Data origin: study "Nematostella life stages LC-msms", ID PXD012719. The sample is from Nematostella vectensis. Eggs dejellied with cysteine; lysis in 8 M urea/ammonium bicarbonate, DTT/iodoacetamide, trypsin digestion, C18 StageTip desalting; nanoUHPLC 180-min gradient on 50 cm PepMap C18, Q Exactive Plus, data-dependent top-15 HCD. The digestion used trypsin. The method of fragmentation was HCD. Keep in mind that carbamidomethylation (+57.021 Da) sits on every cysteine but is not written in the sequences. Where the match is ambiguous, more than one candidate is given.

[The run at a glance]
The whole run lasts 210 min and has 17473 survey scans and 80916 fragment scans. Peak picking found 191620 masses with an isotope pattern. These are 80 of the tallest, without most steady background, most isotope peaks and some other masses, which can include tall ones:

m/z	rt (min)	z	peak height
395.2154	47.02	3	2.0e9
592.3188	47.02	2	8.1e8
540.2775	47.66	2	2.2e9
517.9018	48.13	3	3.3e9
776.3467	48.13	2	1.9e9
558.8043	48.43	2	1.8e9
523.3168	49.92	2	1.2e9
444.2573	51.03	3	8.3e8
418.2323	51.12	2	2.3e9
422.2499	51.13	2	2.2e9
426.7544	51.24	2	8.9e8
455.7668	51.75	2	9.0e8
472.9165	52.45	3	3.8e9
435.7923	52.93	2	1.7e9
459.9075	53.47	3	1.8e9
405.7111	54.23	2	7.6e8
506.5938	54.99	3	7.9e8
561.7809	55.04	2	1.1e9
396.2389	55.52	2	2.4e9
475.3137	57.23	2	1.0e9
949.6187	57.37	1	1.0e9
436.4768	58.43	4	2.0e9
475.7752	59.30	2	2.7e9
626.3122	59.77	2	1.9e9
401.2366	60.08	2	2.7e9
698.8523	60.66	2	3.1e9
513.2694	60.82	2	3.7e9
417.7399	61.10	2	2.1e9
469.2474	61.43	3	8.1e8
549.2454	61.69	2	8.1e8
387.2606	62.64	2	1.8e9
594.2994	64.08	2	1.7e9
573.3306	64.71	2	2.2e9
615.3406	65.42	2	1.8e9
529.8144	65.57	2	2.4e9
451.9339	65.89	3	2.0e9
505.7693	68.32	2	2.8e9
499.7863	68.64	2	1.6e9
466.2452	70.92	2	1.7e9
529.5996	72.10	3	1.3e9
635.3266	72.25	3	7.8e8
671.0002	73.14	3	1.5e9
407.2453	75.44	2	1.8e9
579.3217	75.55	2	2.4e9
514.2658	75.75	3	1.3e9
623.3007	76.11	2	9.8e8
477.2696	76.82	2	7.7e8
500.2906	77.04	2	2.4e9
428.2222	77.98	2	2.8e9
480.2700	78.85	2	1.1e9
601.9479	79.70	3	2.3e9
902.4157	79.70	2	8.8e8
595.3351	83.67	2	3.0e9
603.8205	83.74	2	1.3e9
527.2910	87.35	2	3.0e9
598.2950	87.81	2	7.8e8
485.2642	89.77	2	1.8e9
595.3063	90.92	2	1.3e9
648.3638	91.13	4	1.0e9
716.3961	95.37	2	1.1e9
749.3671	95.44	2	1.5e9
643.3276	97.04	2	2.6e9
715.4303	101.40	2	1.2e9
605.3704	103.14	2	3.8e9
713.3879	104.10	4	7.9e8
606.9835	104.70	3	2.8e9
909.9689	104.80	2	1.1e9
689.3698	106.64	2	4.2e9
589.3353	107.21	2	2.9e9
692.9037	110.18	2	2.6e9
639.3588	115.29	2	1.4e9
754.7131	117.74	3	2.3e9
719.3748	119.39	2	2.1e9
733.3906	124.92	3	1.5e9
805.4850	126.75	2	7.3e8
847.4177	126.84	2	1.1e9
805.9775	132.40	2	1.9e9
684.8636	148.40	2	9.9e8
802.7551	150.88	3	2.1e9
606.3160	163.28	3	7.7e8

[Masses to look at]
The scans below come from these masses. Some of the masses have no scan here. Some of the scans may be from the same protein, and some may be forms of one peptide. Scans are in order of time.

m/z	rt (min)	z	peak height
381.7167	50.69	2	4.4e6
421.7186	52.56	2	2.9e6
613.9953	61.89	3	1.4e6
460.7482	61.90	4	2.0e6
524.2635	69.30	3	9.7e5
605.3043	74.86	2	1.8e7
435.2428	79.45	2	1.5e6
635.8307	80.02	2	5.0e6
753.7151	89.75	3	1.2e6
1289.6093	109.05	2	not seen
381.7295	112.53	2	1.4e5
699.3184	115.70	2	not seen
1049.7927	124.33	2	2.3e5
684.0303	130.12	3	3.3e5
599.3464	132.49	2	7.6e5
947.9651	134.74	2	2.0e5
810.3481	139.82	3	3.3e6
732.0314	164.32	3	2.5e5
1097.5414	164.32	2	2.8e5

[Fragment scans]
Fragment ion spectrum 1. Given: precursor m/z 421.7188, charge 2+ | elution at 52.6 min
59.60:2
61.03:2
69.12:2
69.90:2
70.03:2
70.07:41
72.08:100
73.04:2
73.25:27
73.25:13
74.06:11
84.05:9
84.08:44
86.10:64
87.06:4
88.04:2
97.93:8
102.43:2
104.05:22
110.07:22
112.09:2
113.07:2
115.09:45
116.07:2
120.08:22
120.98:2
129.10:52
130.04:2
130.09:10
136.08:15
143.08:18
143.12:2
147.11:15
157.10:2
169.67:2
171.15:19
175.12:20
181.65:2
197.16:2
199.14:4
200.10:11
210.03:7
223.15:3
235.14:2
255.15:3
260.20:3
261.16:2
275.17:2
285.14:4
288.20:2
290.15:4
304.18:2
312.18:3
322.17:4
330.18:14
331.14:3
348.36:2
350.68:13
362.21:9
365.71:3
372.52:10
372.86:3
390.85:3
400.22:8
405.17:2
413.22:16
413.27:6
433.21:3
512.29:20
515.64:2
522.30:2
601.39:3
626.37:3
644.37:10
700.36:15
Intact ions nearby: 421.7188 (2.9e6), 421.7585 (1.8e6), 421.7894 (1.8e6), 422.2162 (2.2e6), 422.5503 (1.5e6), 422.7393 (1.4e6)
Explained peaks: y1+ +R (175.12), y2+ +H (312.18), y3+ +T (413.22), y4+ +V (512.29), y5++ +M (322.17), y6+ +G (700.36), y6++ (350.68), b1+ +[+43.0058]-V (143.08), b2+ +G (200.10), b3+ +M (331.14), a1+ (115.09), V immonium (72.08), T immonium (74.06), M immonium (104.05), H immonium (110.07), R-NH3 immonium (112.09)
Best candidate: [+43.0058]-VGMVTHR
Confidence: high
Other possibilities: n/a
Source protein: 40S ribosomal protein S4 (NEMVEDRAFT_v1g173646, A7SRV8)

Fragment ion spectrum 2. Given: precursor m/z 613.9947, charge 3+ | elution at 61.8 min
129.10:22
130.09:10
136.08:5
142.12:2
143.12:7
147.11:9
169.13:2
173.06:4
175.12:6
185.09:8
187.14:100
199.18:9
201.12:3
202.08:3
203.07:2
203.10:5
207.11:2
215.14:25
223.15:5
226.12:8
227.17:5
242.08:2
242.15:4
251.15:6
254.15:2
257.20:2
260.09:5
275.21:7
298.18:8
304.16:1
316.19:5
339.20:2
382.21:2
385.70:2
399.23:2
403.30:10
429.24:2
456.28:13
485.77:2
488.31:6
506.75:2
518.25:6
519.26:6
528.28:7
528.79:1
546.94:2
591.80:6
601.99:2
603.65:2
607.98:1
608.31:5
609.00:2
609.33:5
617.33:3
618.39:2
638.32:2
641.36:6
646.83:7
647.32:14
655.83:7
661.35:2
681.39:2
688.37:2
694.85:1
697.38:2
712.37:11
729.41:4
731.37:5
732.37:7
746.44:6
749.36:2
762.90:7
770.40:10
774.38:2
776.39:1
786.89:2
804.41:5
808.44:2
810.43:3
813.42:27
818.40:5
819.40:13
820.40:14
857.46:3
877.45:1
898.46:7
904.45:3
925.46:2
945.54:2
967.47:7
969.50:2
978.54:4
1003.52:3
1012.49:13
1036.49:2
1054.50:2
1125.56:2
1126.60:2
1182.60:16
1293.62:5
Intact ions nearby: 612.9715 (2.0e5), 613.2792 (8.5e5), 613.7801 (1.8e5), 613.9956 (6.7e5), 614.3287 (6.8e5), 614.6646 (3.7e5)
Explained peaks: y1+ +K (147.11), y2+ +K (275.21), y3+ +K (403.30), y5+ +YD (681.39), y6+ +E (810.43), y7+ +D (925.46), y8+ +S (1012.49), y8++ (506.75), y10+ +GI (1182.60), y10++ (591.80), y11++ +Q (655.83), y12++ +I (712.37), y13++ +T (762.90), y14++ +T (813.42), b2+ +TL (215.14), b3+ +T (316.19), y1-H2O+ (129.10), y1-NH3+ (130.09), y2-H2O+ (257.20), y11-NH3+ (1293.62), y11-H2O++ (646.83), y11-NH3++ (647.32), y14-H2O++ (804.41), b3-H2O+ (298.18), b4-H2O+ (399.23), b7-H2O+ (697.38), b14-H2O++ (774.38), a2+ (187.14), prec-H2O+++ (607.98), prec-NH3+++ (608.31), internal TT-H2O (185.09), internal IS (201.12), internal SD (203.07), internal TT (203.10), internal IQ (242.15), Y immonium (136.08)
Best candidate: TLTTIQGISDEYDKKK
Confidence: very high
Other possibilities: n/a
Source protein: Eukaryotic translation initiation factor eIF1 (NEMVEDRAFT_v1g241461, A7RY03)

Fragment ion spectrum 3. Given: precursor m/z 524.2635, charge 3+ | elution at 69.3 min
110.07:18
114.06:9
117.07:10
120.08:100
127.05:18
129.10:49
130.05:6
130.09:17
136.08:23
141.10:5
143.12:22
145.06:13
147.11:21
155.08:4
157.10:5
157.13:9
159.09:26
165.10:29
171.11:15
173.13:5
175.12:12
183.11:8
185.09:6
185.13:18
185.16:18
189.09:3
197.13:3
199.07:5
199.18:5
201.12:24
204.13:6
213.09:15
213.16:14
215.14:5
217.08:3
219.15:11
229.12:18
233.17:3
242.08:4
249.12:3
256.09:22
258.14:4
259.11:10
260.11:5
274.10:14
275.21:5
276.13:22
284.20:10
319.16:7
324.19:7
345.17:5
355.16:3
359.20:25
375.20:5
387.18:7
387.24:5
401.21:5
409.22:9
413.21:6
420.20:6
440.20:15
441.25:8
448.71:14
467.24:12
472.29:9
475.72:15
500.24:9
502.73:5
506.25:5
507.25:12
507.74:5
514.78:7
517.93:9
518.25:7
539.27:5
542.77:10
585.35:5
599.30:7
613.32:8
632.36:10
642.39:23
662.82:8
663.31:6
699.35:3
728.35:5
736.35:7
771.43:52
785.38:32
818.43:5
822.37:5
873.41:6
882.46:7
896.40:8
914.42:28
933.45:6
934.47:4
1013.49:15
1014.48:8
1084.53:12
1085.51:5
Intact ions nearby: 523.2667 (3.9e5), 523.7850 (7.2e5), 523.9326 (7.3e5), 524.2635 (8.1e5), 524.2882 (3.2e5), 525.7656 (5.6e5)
Explained peaks: y1+ +K (147.11), y3+ +HE (413.21), y4+ +S (500.24), y5+ +L (613.32), y6+ +D (728.35), y7+ +G (785.38), y8+ +E (914.42), y9+ +V (1013.49), y9++ (507.25), y10+ +A (1084.53), y10++ (542.77), y11++ +L (599.30), b2+ +GS (145.06), b3+ +E (274.10), y1-H2O+ (129.10), y1-NH3+ (130.09), y2-H2O+ (258.14), y8-H2O+ (896.40), y8-H2O++ (448.71), b2-H2O+ (127.05), b3-H2O+ (256.09), b4-H2O+ (355.16), b6-H2O+ (539.27), a2+ (117.07), prec-H2O+++ (517.93), prec-NH3+++ (518.25), internal VLA (284.20), H immonium (110.07)
Best candidate: GSEVLAVEGDLSHEK as its M+1 isotope
Confidence: very high
Other possibilities: n/a
Source protein: Ketoreductase domain-containing protein (NEMVEDRAFT_v1g96329, A7RWS5)

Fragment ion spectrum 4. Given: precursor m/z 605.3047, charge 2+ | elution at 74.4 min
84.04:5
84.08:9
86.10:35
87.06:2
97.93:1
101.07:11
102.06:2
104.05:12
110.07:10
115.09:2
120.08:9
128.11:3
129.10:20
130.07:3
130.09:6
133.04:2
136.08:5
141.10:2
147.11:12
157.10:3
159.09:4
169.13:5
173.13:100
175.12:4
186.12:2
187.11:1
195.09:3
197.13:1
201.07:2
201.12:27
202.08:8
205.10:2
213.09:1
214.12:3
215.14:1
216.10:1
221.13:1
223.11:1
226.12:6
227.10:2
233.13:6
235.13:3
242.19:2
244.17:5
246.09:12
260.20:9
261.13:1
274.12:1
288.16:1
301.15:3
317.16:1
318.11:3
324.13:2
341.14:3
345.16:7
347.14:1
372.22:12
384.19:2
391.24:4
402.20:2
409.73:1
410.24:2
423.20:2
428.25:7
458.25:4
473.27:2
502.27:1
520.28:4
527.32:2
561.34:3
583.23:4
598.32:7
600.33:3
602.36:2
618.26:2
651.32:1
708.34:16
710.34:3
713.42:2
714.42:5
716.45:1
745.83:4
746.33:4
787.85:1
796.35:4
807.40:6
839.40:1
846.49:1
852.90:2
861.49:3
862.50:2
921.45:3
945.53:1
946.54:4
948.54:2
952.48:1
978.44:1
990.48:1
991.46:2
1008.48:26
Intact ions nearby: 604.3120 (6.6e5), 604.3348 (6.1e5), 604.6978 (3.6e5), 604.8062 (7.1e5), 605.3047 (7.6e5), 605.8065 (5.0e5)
Explained peaks: y1+ +K (147.11), y2+ +L (260.20), y3+ +M (391.24), y4+ +E (520.28), y5+ +M (651.32), y6+ +G (708.34), y7+ +V (807.40), y8+ +N (921.45), y9+ +S (1008.48), b2+ +TV (201.12), b3+ +S (288.16), b4+ +N (402.20), y1-H2O+ (129.10), y1-NH3+ (130.09), y2-H2O+ (242.19), y4-H2O+ (502.27), y9-NH3+ (991.46), b4-H2O+ (384.19), a2+ (173.13), internal VG (157.10), internal NV-CO (186.12), internal VS (187.11), internal SN (202.08), internal NV (214.12), internal VSN (301.15), internal GME (318.11), E-H2O immonium (84.04), K-NH3 immonium (84.08), L/I immonium (86.10), N immonium (87.06), E immonium (102.06), M immonium (104.05)
Best candidate: TVSNVGMEMLK as its M+1 isotope
Confidence: very high
Other possibilities: n/a
Source protein: Alkylglycerone-phosphate synthase (NEMVEDRAFT_v1g240794, A7RUJ7)

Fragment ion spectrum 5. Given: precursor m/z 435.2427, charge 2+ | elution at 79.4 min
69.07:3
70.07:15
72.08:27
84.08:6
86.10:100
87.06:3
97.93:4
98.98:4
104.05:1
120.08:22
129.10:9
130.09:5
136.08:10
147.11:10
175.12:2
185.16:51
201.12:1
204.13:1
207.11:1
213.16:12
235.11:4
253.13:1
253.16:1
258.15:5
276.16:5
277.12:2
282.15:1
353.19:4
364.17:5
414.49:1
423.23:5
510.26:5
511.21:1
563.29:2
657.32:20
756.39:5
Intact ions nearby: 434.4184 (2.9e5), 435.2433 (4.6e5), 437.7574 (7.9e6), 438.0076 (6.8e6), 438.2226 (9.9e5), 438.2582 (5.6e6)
Explained peaks: y1+ +K (147.11), y2+ +E (276.16), y3+ +F (423.23), y4+ +S (510.26), y5+ +F (657.32), y6+ +V (756.39), b2+ +IV (213.16), y1-H2O+ (129.10), y1-NH3+ (130.09), y2-H2O+ (258.15), a2+ (185.16), internal FS-CO (207.11), internal FS (235.11), internal FE (277.12), internal FSFE (511.21), V immonium (72.08), K-NH3 immonium (84.08), L/I immonium (86.10), F immonium (120.08)
Best candidate: IVFSFEK
Confidence: very high
Other possibilities: n/a
Source protein: GAE domain-containing protein (NEMVEDRAFT_v1g102466, A7S2T6)

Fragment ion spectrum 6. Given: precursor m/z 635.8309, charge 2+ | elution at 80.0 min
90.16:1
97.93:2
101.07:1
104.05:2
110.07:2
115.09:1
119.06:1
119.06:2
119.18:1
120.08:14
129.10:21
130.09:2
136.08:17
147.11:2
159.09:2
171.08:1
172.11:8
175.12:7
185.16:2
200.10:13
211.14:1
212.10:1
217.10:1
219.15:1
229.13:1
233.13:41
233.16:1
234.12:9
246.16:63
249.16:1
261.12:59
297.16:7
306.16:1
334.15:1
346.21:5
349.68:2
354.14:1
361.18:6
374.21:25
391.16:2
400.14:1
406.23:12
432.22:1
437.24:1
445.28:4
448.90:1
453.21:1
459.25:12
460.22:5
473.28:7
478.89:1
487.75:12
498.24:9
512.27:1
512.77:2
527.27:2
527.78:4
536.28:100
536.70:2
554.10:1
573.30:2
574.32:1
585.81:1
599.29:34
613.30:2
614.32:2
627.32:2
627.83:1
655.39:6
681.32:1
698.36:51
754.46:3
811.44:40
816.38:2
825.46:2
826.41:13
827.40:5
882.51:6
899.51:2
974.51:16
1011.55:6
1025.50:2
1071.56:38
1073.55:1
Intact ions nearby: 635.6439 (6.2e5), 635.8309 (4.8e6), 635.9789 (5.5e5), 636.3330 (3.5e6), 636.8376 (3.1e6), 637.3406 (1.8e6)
Explained peaks: y1+ +R (175.12), y2+ +A (246.16), y3+ +D (361.18), y4+ +H (498.24), y5+ +T (599.29), y6+ +V (698.36), y6++ (349.68), y7+ +I (811.44), y7++ (406.23), y8+ +Y (974.51), y8++ (487.75), y9+ +P (1071.56), y9++ (536.28), y10++ +V (585.81), b2+ +[+43.0058]-GV (200.10), b3+ +P (297.16), b4+ +Y (460.22), b5+ +I (573.30), b9+ (1025.50), y2-NH3+ (229.13), y9-H2O++ (527.27), a2+ (172.11), a4+ (432.22), prec-NH3++ (627.32), internal PY-CO (233.13), internal PY (261.12), internal THD (354.14), internal PYI (374.21), internal VTHD (453.21), internal VPYI (473.28), H immonium (110.07), Y immonium (136.08)
Best candidate: [+43.0058]-GVPYIVTHDAR
Confidence: moderate
Other possibilities: n/a
Source protein: 40S ribosomal protein S4 (NEMVEDRAFT_v1g173646, A7SRV8), if the peptide is right

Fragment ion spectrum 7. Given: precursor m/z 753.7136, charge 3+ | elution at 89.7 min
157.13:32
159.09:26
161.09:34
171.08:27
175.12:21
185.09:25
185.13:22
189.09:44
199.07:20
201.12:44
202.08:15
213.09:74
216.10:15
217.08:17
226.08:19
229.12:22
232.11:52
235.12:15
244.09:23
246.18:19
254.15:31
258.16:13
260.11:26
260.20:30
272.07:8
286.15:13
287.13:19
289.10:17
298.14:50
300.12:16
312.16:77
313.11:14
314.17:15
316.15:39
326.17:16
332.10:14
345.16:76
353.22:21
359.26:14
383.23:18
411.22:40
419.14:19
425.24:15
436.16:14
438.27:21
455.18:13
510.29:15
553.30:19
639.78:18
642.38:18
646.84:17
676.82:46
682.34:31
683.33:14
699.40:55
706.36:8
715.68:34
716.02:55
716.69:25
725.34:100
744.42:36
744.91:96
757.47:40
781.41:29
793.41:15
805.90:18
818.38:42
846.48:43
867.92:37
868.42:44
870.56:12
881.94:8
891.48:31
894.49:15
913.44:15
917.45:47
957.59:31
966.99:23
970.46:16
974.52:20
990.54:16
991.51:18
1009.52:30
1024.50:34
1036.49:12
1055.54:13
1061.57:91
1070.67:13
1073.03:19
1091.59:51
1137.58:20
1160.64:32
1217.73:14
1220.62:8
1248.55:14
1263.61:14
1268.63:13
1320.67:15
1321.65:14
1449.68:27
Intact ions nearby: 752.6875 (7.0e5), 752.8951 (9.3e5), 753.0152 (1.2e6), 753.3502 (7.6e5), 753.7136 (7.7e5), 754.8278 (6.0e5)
Explained peaks: y2+ +VK (246.18), y3+ +I (359.26), y9+ (1055.54), y11++ +HC (676.82), y12+ +P (1449.68), y12++ (725.34), y13++ +W (818.38), y14++ +V (867.92), y15++ +V (917.45), y16++ +V (966.99), y17++ +D (1024.50), y17+++ (683.33), y18++ +P (1073.03), y18+++ (715.68), b3+ +IPD (326.17), b4+ +V (425.24), W immonium (159.09), y18+++ iso1 (716.02), y14++ iso1 (868.42)
Best candidate: IPDVVVWPHCHDEVESIVK as its M+1 isotope
Confidence: very high
Other possibilities: n/a
Source protein: Alkylglycerone-phosphate synthase (NEMVEDRAFT_v1g240794, A7RUJ7)

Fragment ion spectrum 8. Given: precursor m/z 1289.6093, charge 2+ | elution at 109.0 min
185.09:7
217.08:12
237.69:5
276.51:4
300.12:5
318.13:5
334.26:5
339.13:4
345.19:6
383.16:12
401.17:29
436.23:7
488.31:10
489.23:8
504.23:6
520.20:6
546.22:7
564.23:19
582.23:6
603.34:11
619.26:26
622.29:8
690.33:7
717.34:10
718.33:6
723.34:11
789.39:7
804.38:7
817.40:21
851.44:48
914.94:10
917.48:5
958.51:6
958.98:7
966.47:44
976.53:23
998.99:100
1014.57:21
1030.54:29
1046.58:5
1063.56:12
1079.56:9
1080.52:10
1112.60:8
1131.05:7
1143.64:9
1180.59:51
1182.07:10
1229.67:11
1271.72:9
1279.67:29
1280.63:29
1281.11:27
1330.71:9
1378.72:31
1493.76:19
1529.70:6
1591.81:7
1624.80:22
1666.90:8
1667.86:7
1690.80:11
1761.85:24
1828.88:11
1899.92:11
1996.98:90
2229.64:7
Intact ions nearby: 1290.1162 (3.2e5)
Explained peaks: y3+ +NFR (436.23), y5+ +GE (622.29), y6+ +T (723.34), y7+ +K (851.44), y8+ +D (966.47), y9+ +I (1079.56), y10+ +T (1180.59), y11+ +V (1279.67), y12+ +V (1378.72), y13+ +D (1493.76), y14+ +M (1624.80), y16+ +GF (1828.88), y16++ (914.94), y17+ +A (1899.92), y18+ +P (1996.98), y18++ (998.99), y19++ +Y (1080.52), y20++ +T (1131.05), b2+ +TD (217.08), b3+ +T (318.13), b5+ +TY (582.23), y14-NH3++ (804.38), b3-H2O+ (300.12), b4-H2O+ (401.17), b5-H2O+ (564.23), prec-NH3++ (1281.11), internal PAGFM (504.23)
Best candidate: TDTTYPAGFMDVVTIDKTGENFR
Confidence: very high
Other possibilities: n/a
Source protein: 40S ribosomal protein S4 (NEMVEDRAFT_v1g173646, A7SRV8)

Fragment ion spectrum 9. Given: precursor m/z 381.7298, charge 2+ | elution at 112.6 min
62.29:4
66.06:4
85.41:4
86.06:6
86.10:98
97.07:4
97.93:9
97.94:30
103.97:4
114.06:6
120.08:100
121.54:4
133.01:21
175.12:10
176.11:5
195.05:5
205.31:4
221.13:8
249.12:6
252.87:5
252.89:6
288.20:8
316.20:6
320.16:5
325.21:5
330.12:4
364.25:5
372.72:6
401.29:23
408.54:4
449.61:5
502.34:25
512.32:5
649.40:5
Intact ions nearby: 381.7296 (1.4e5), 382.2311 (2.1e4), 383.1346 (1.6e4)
Explained peaks: none made
Best candidate: no reliable match

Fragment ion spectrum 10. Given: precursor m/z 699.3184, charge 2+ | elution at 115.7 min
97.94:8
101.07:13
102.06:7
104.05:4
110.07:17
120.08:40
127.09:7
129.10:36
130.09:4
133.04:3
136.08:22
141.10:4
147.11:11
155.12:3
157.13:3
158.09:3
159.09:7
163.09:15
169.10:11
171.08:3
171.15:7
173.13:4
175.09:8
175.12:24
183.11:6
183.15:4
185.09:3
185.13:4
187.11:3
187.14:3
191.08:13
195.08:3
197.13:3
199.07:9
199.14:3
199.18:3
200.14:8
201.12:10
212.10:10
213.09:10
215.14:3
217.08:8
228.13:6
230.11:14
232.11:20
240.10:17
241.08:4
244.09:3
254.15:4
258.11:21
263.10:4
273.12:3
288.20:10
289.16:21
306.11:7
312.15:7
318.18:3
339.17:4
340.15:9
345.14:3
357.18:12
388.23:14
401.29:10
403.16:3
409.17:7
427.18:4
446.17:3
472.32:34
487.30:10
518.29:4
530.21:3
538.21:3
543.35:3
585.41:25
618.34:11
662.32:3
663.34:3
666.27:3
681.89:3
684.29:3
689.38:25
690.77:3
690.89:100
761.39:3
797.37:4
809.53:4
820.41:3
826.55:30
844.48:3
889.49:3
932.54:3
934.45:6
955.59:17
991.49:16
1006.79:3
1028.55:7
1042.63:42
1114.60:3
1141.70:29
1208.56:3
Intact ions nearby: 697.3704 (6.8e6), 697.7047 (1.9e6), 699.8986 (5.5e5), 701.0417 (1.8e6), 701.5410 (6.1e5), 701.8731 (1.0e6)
Explained peaks: y1+ +R (175.12), y3+ +GG (289.16), y4+ +V (388.23), y5+ +V (487.30), y6+ +M (618.34), y7+ +A (689.38), y8+ +M (820.41), y9+ +N (934.45), y10+ +G (991.49), b1+ +[+43.0058]-F (191.08), b2+ +D (306.11), y1-NH3+ (158.09), b4-H2O+ (446.17), a1+ (163.09), internal TGN (273.12), M immonium (104.05), F immonium (120.08)
Best candidate: [+43.0058]-FDTGNMAMVVGGR
Confidence: high
Other possibilities: n/a
Source protein: 40S ribosomal protein S4 (NEMVEDRAFT_v1g173646, A7SRV8)

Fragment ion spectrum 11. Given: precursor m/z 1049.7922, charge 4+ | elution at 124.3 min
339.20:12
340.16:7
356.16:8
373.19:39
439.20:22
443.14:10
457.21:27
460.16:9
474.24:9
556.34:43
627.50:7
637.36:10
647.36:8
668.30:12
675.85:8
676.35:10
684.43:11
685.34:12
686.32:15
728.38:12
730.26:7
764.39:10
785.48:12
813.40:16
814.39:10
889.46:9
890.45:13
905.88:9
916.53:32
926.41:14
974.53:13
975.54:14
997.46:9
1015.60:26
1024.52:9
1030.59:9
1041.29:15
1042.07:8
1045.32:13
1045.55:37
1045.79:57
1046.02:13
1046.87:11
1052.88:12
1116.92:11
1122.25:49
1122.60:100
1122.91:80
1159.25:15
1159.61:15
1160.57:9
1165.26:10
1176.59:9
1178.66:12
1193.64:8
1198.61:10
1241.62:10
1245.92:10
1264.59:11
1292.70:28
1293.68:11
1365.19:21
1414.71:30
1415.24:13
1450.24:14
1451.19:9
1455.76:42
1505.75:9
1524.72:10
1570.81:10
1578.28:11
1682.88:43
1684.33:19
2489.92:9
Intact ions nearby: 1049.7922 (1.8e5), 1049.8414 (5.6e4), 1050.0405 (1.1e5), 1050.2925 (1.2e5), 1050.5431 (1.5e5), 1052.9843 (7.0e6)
Explained peaks: y5+ (556.34), y6+ +K (684.43), y7+ +T (785.48), y8+ +M (916.53), y9+ +V (1015.60), y9+++ (339.20), y10+ +Y (1178.66), y11+ +N (1292.70), y12+ +Y (1455.76), y12++ (728.38), y14+ +NI (1682.88), y23++ (1365.19), y24++ +V (1414.71), y25++ +A (1450.24), y27++ +QQ (1578.28), y29+++ +PI (1122.60), y30+++ +Q (1165.26), y32+++ +QT (1241.62), b3+ +QML (373.19), b4+ +T (474.24), y26-NH3++ (1505.75), b3-NH3+ (356.16), b4-NH3+ (457.21), b6-H2O+ (685.34), b6-NH3+ (686.32), b7-H2O+ (813.40), b9-NH3+ (1024.52), prec-NH3++++ (1045.55), internal PIQQAV (637.36), prec-NH3++++ iso1 (1045.79)
Best candidate: QMLTQTQPIQQAVFTGHIN[+0.9840]QFTNIYNYVMTKPNVVK
Confidence: low
Other possibilities: QMLTQTQPIQQAVFTGHINQ[+0.9840]FTNIYNYVMTKPNVVK - very low; QMLTQTQPIQQAVFTGHINQFTN[+0.9840]IYNYVMTKPNVVK - very low
Same sequence; the site is what is uncertain.
Source protein: Uncharacterized protein (NEMVEDRAFT_v1g135950, A7SWX7), if the peptide is right

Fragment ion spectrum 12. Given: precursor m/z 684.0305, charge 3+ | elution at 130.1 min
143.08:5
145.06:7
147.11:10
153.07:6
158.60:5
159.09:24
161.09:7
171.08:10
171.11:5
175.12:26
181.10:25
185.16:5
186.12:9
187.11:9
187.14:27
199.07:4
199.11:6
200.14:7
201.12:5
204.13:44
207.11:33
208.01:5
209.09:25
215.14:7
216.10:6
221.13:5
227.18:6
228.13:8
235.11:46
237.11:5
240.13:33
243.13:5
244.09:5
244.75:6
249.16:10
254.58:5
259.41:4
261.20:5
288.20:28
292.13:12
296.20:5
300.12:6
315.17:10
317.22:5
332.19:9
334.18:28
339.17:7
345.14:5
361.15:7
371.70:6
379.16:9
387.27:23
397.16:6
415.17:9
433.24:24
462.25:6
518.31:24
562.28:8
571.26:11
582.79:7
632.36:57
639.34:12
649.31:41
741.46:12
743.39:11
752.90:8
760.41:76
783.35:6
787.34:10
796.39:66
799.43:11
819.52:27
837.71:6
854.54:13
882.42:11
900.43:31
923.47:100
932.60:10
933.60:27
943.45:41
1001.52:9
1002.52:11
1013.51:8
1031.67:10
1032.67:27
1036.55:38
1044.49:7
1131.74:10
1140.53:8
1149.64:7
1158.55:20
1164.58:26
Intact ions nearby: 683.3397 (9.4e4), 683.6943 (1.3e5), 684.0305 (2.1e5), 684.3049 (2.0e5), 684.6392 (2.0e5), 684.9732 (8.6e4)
Explained peaks: y1+ +R (175.12), y2+ +L (288.20), y3+ +V (387.27), y4+ +M (518.31), y5+ +N (632.36), y6+ +Q (760.41), y7+ +Y (923.47), y7++ (462.25), y8+ +L (1036.55), y9+ +L (1149.64), b5+ (571.26), b7+ +SE (787.34), b8+ +L (900.43), b9+ +L (1013.51), y6-NH3+ (743.39), b8-H2O+ (882.42), a2+ (187.11), internal EQS (345.14)
Best candidate: VDVEQSELLLYQNMVLR as its M+1 isotope
Confidence: very high
Other possibilities: n/a
Source protein: N-alpha-acetyltransferase 15, NatA auxiliary subunit (NEMVEDRAFT_v1g107042, A7S752)

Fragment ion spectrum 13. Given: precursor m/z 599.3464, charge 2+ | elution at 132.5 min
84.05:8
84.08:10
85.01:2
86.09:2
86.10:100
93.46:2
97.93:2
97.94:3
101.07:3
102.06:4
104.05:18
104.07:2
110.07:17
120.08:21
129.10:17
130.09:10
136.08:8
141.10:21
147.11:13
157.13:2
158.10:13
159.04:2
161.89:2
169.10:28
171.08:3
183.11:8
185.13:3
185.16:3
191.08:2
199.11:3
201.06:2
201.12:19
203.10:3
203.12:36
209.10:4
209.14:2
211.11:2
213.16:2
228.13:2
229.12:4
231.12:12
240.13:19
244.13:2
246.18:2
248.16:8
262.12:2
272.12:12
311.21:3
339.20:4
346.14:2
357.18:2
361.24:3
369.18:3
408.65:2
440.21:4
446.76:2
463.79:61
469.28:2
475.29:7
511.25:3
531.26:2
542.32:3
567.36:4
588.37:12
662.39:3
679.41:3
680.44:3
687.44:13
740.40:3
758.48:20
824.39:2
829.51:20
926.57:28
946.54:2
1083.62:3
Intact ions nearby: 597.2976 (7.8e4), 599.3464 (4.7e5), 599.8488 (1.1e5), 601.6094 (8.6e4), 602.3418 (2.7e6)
Explained peaks: y1+ +K (147.11), y2+ +T (248.16), y3+ +L (361.24), y4+ +N (475.29), y5+ +L (588.37), y6+ +V (687.44), y7+ +A (758.48), y8+ +A (829.51), y9+ +P (926.57), y9++ (463.79), b1+ +[+43.0058]-D (159.04), b2+ +L (272.12), b3+ +P (369.18), b4+ +A (440.21), b5+ +A (511.25), y1-H2O+ (129.10), y1-NH3+ (130.09), a2+ (244.13), internal PA-CO (141.10), internal PA (169.10), internal VL-CO (185.16), internal VL (213.16), internal LN (228.13), internal PAA (240.13), internal PAAV (339.20), K-NH3 immonium (84.08), L/I immonium (86.10)
Best candidate: [+43.0058]-DLPAAVLNLTK
Confidence: high
Other possibilities: n/a
Source protein: Perilipin (NEMVEDRAFT_v1g237612, A7SZB9)

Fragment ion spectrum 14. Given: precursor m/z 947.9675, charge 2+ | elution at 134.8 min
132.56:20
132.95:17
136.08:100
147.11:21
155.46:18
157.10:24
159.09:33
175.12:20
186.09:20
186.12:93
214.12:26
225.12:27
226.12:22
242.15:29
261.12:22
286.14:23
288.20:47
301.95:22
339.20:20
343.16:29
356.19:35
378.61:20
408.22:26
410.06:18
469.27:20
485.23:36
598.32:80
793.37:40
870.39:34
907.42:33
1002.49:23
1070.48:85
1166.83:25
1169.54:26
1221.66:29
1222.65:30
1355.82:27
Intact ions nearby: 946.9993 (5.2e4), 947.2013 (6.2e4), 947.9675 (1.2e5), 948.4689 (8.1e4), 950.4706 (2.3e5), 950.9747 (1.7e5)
Explained peaks: y1+ +K (147.11), y7+ (793.37), y8+ +N (907.42), y9+ +Y (1070.48), y10+ +V (1169.54), b4+ (485.23), b5+ +L (598.32), b2-H2O+ (225.12), internal IQN (356.19), Y immonium (136.08)
Best candidate: [+42.0106]-SIQNLQVYNPFEDASK
Confidence: high
Other possibilities: n/a
Source protein: Eukaryotic translation initiation factor eIF1 (NEMVEDRAFT_v1g241461, A7RY03)

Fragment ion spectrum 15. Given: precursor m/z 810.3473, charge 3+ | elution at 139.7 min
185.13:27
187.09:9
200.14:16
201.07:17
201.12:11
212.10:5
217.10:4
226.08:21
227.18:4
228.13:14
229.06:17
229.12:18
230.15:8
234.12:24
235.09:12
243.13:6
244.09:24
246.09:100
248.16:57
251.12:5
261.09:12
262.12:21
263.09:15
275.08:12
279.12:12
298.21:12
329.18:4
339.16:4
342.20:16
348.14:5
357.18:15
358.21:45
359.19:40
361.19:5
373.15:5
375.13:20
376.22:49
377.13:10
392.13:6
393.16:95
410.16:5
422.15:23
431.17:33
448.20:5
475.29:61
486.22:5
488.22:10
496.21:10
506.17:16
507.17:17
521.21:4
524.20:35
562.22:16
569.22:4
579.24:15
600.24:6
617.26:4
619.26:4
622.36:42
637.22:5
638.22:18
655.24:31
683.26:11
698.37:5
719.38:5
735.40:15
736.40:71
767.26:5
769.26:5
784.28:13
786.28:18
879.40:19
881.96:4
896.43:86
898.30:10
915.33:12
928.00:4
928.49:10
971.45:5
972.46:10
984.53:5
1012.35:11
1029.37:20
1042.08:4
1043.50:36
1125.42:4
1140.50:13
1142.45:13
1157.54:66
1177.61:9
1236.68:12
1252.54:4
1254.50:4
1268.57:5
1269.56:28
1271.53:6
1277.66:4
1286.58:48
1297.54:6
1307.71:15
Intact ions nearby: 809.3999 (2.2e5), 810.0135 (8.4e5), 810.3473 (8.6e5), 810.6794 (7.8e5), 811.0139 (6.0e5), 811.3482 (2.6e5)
Explained peaks: none made
Best candidate: unidentified

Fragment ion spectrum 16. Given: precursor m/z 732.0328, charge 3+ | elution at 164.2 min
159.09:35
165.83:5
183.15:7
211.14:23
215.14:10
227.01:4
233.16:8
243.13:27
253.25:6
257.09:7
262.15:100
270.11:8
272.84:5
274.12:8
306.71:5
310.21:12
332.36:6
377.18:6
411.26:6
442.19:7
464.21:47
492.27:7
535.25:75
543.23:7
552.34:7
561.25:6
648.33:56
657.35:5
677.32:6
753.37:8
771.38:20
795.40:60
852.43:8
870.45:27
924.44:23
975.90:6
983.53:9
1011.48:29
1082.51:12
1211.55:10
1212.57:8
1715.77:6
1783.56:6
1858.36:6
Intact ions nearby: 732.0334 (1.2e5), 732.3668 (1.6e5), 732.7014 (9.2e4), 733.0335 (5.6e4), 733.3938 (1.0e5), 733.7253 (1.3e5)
Explained peaks: y2+ +SR (262.15), y3+ +D (377.18), y4+ +S (464.21), y5+ +A (535.25), y6+ +L (648.33), y7+ +F (795.40), y8+ +E (924.44), y9+ +S (1011.48), y10+ +A (1082.51), y11+ +E (1211.55), b2+ +WS (274.12), b4+ +WT (561.25), b6+ +PL (771.38), b7+ +V (870.45), b8+ +L (983.53), b3-H2O+ (442.19), b4-H2O+ (543.23), b6-H2O+ (753.37), b7-H2O+ (852.43), internal PL-CO (183.15), internal PL (211.14), internal LE-CO (215.14), internal LE (243.13), internal PLV (310.21), internal TPLV (411.26), internal PLVLE (552.34), W immonium (159.09)
Best candidate: WSWTPLVLEASEFLASDSR
Confidence: very high
Other possibilities: n/a
Source protein: Uncharacterized protein (NEMVEDRAFT_v1g135950, A7SWX7)

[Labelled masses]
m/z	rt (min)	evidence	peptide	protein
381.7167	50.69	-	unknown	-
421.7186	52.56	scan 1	[+43.0058]-VGMVTHR	40S ribosomal protein S4 (A7SRV8)
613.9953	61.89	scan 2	TLTTIQGISDEYDKKK	Eukaryotic translation initiation factor eIF1 (A7RY03)
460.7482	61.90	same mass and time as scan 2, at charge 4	TLTTIQGISDEYDKKK	Eukaryotic translation initiation factor eIF1 (A7RY03)
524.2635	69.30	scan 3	GSEVLAVEGDLSHEK as its M+1 isotope	Ketoreductase domain-containing protein (A7RWS5)
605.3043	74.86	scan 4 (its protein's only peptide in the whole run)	TVSNVGMEMLK as its M+1 isotope	Alkylglycerone-phosphate synthase (A7RUJ7) (rests on one peptide)
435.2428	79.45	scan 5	IVFSFEK	GAE domain-containing protein (A7S2T6)
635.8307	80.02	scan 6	[+43.0058]-GVPYIVTHDAR (uncertain)	40S ribosomal protein S4 (A7SRV8), if the peptide is right
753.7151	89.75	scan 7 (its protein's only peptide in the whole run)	IPDVVVWPHCHDEVESIVK as its M+1 isotope	Alkylglycerone-phosphate synthase (A7RUJ7) (rests on one peptide)
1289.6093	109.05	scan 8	TDTTYPAGFMDVVTIDKTGENFR	40S ribosomal protein S4 (A7SRV8)
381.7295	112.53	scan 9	unknown	-
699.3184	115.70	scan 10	[+43.0058]-FDTGNMAMVVGGR	40S ribosomal protein S4 (A7SRV8)
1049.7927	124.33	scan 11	QMLTQTQPIQQAVFTGHIN[+0.9840]QFTNIYNYVMTKPNVVK (only a guess)	Uncharacterized protein (A7SWX7), if the peptide is right
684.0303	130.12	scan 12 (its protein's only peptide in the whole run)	VDVEQSELLLYQNMVLR as its M+1 isotope	N-alpha-acetyltransferase 15, NatA auxiliary subunit (A7S752) (rests on one peptide)
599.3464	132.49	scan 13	[+43.0058]-DLPAAVLNLTK	Perilipin (A7SZB9)
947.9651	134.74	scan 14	[+42.0106]-SIQNLQVYNPFEDASK	Eukaryotic translation initiation factor eIF1 (A7RY03)
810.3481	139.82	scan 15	unknown	-
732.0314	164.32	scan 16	WSWTPLVLEASEFLASDSR	Uncharacterized protein (A7SWX7)
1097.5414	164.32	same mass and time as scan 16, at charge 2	WSWTPLVLEASEFLASDSR	Uncharacterized protein (A7SWX7)

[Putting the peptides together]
- Scans 1, 8 and 10: 3 peptides of 40S ribosomal protein S4 (NEMVEDRAFT_v1g173646, A7SRV8). These scans cover residues 78-100, 175-187 and 192-198 of its 263 residues. Scan 6 may belong here too.
- Scans 2 and 14: 2 peptides of Eukaryotic translation initiation factor eIF1 (NEMVEDRAFT_v1g241461, A7RY03). These scans cover residues 2-17 and 43-58 of its 113 residues.
- Scans 4 and 7: 2 peptides of Alkylglycerone-phosphate synthase (NEMVEDRAFT_v1g240794, A7RUJ7). These scans cover residues 156-174 and 581-591 of its 609 residues.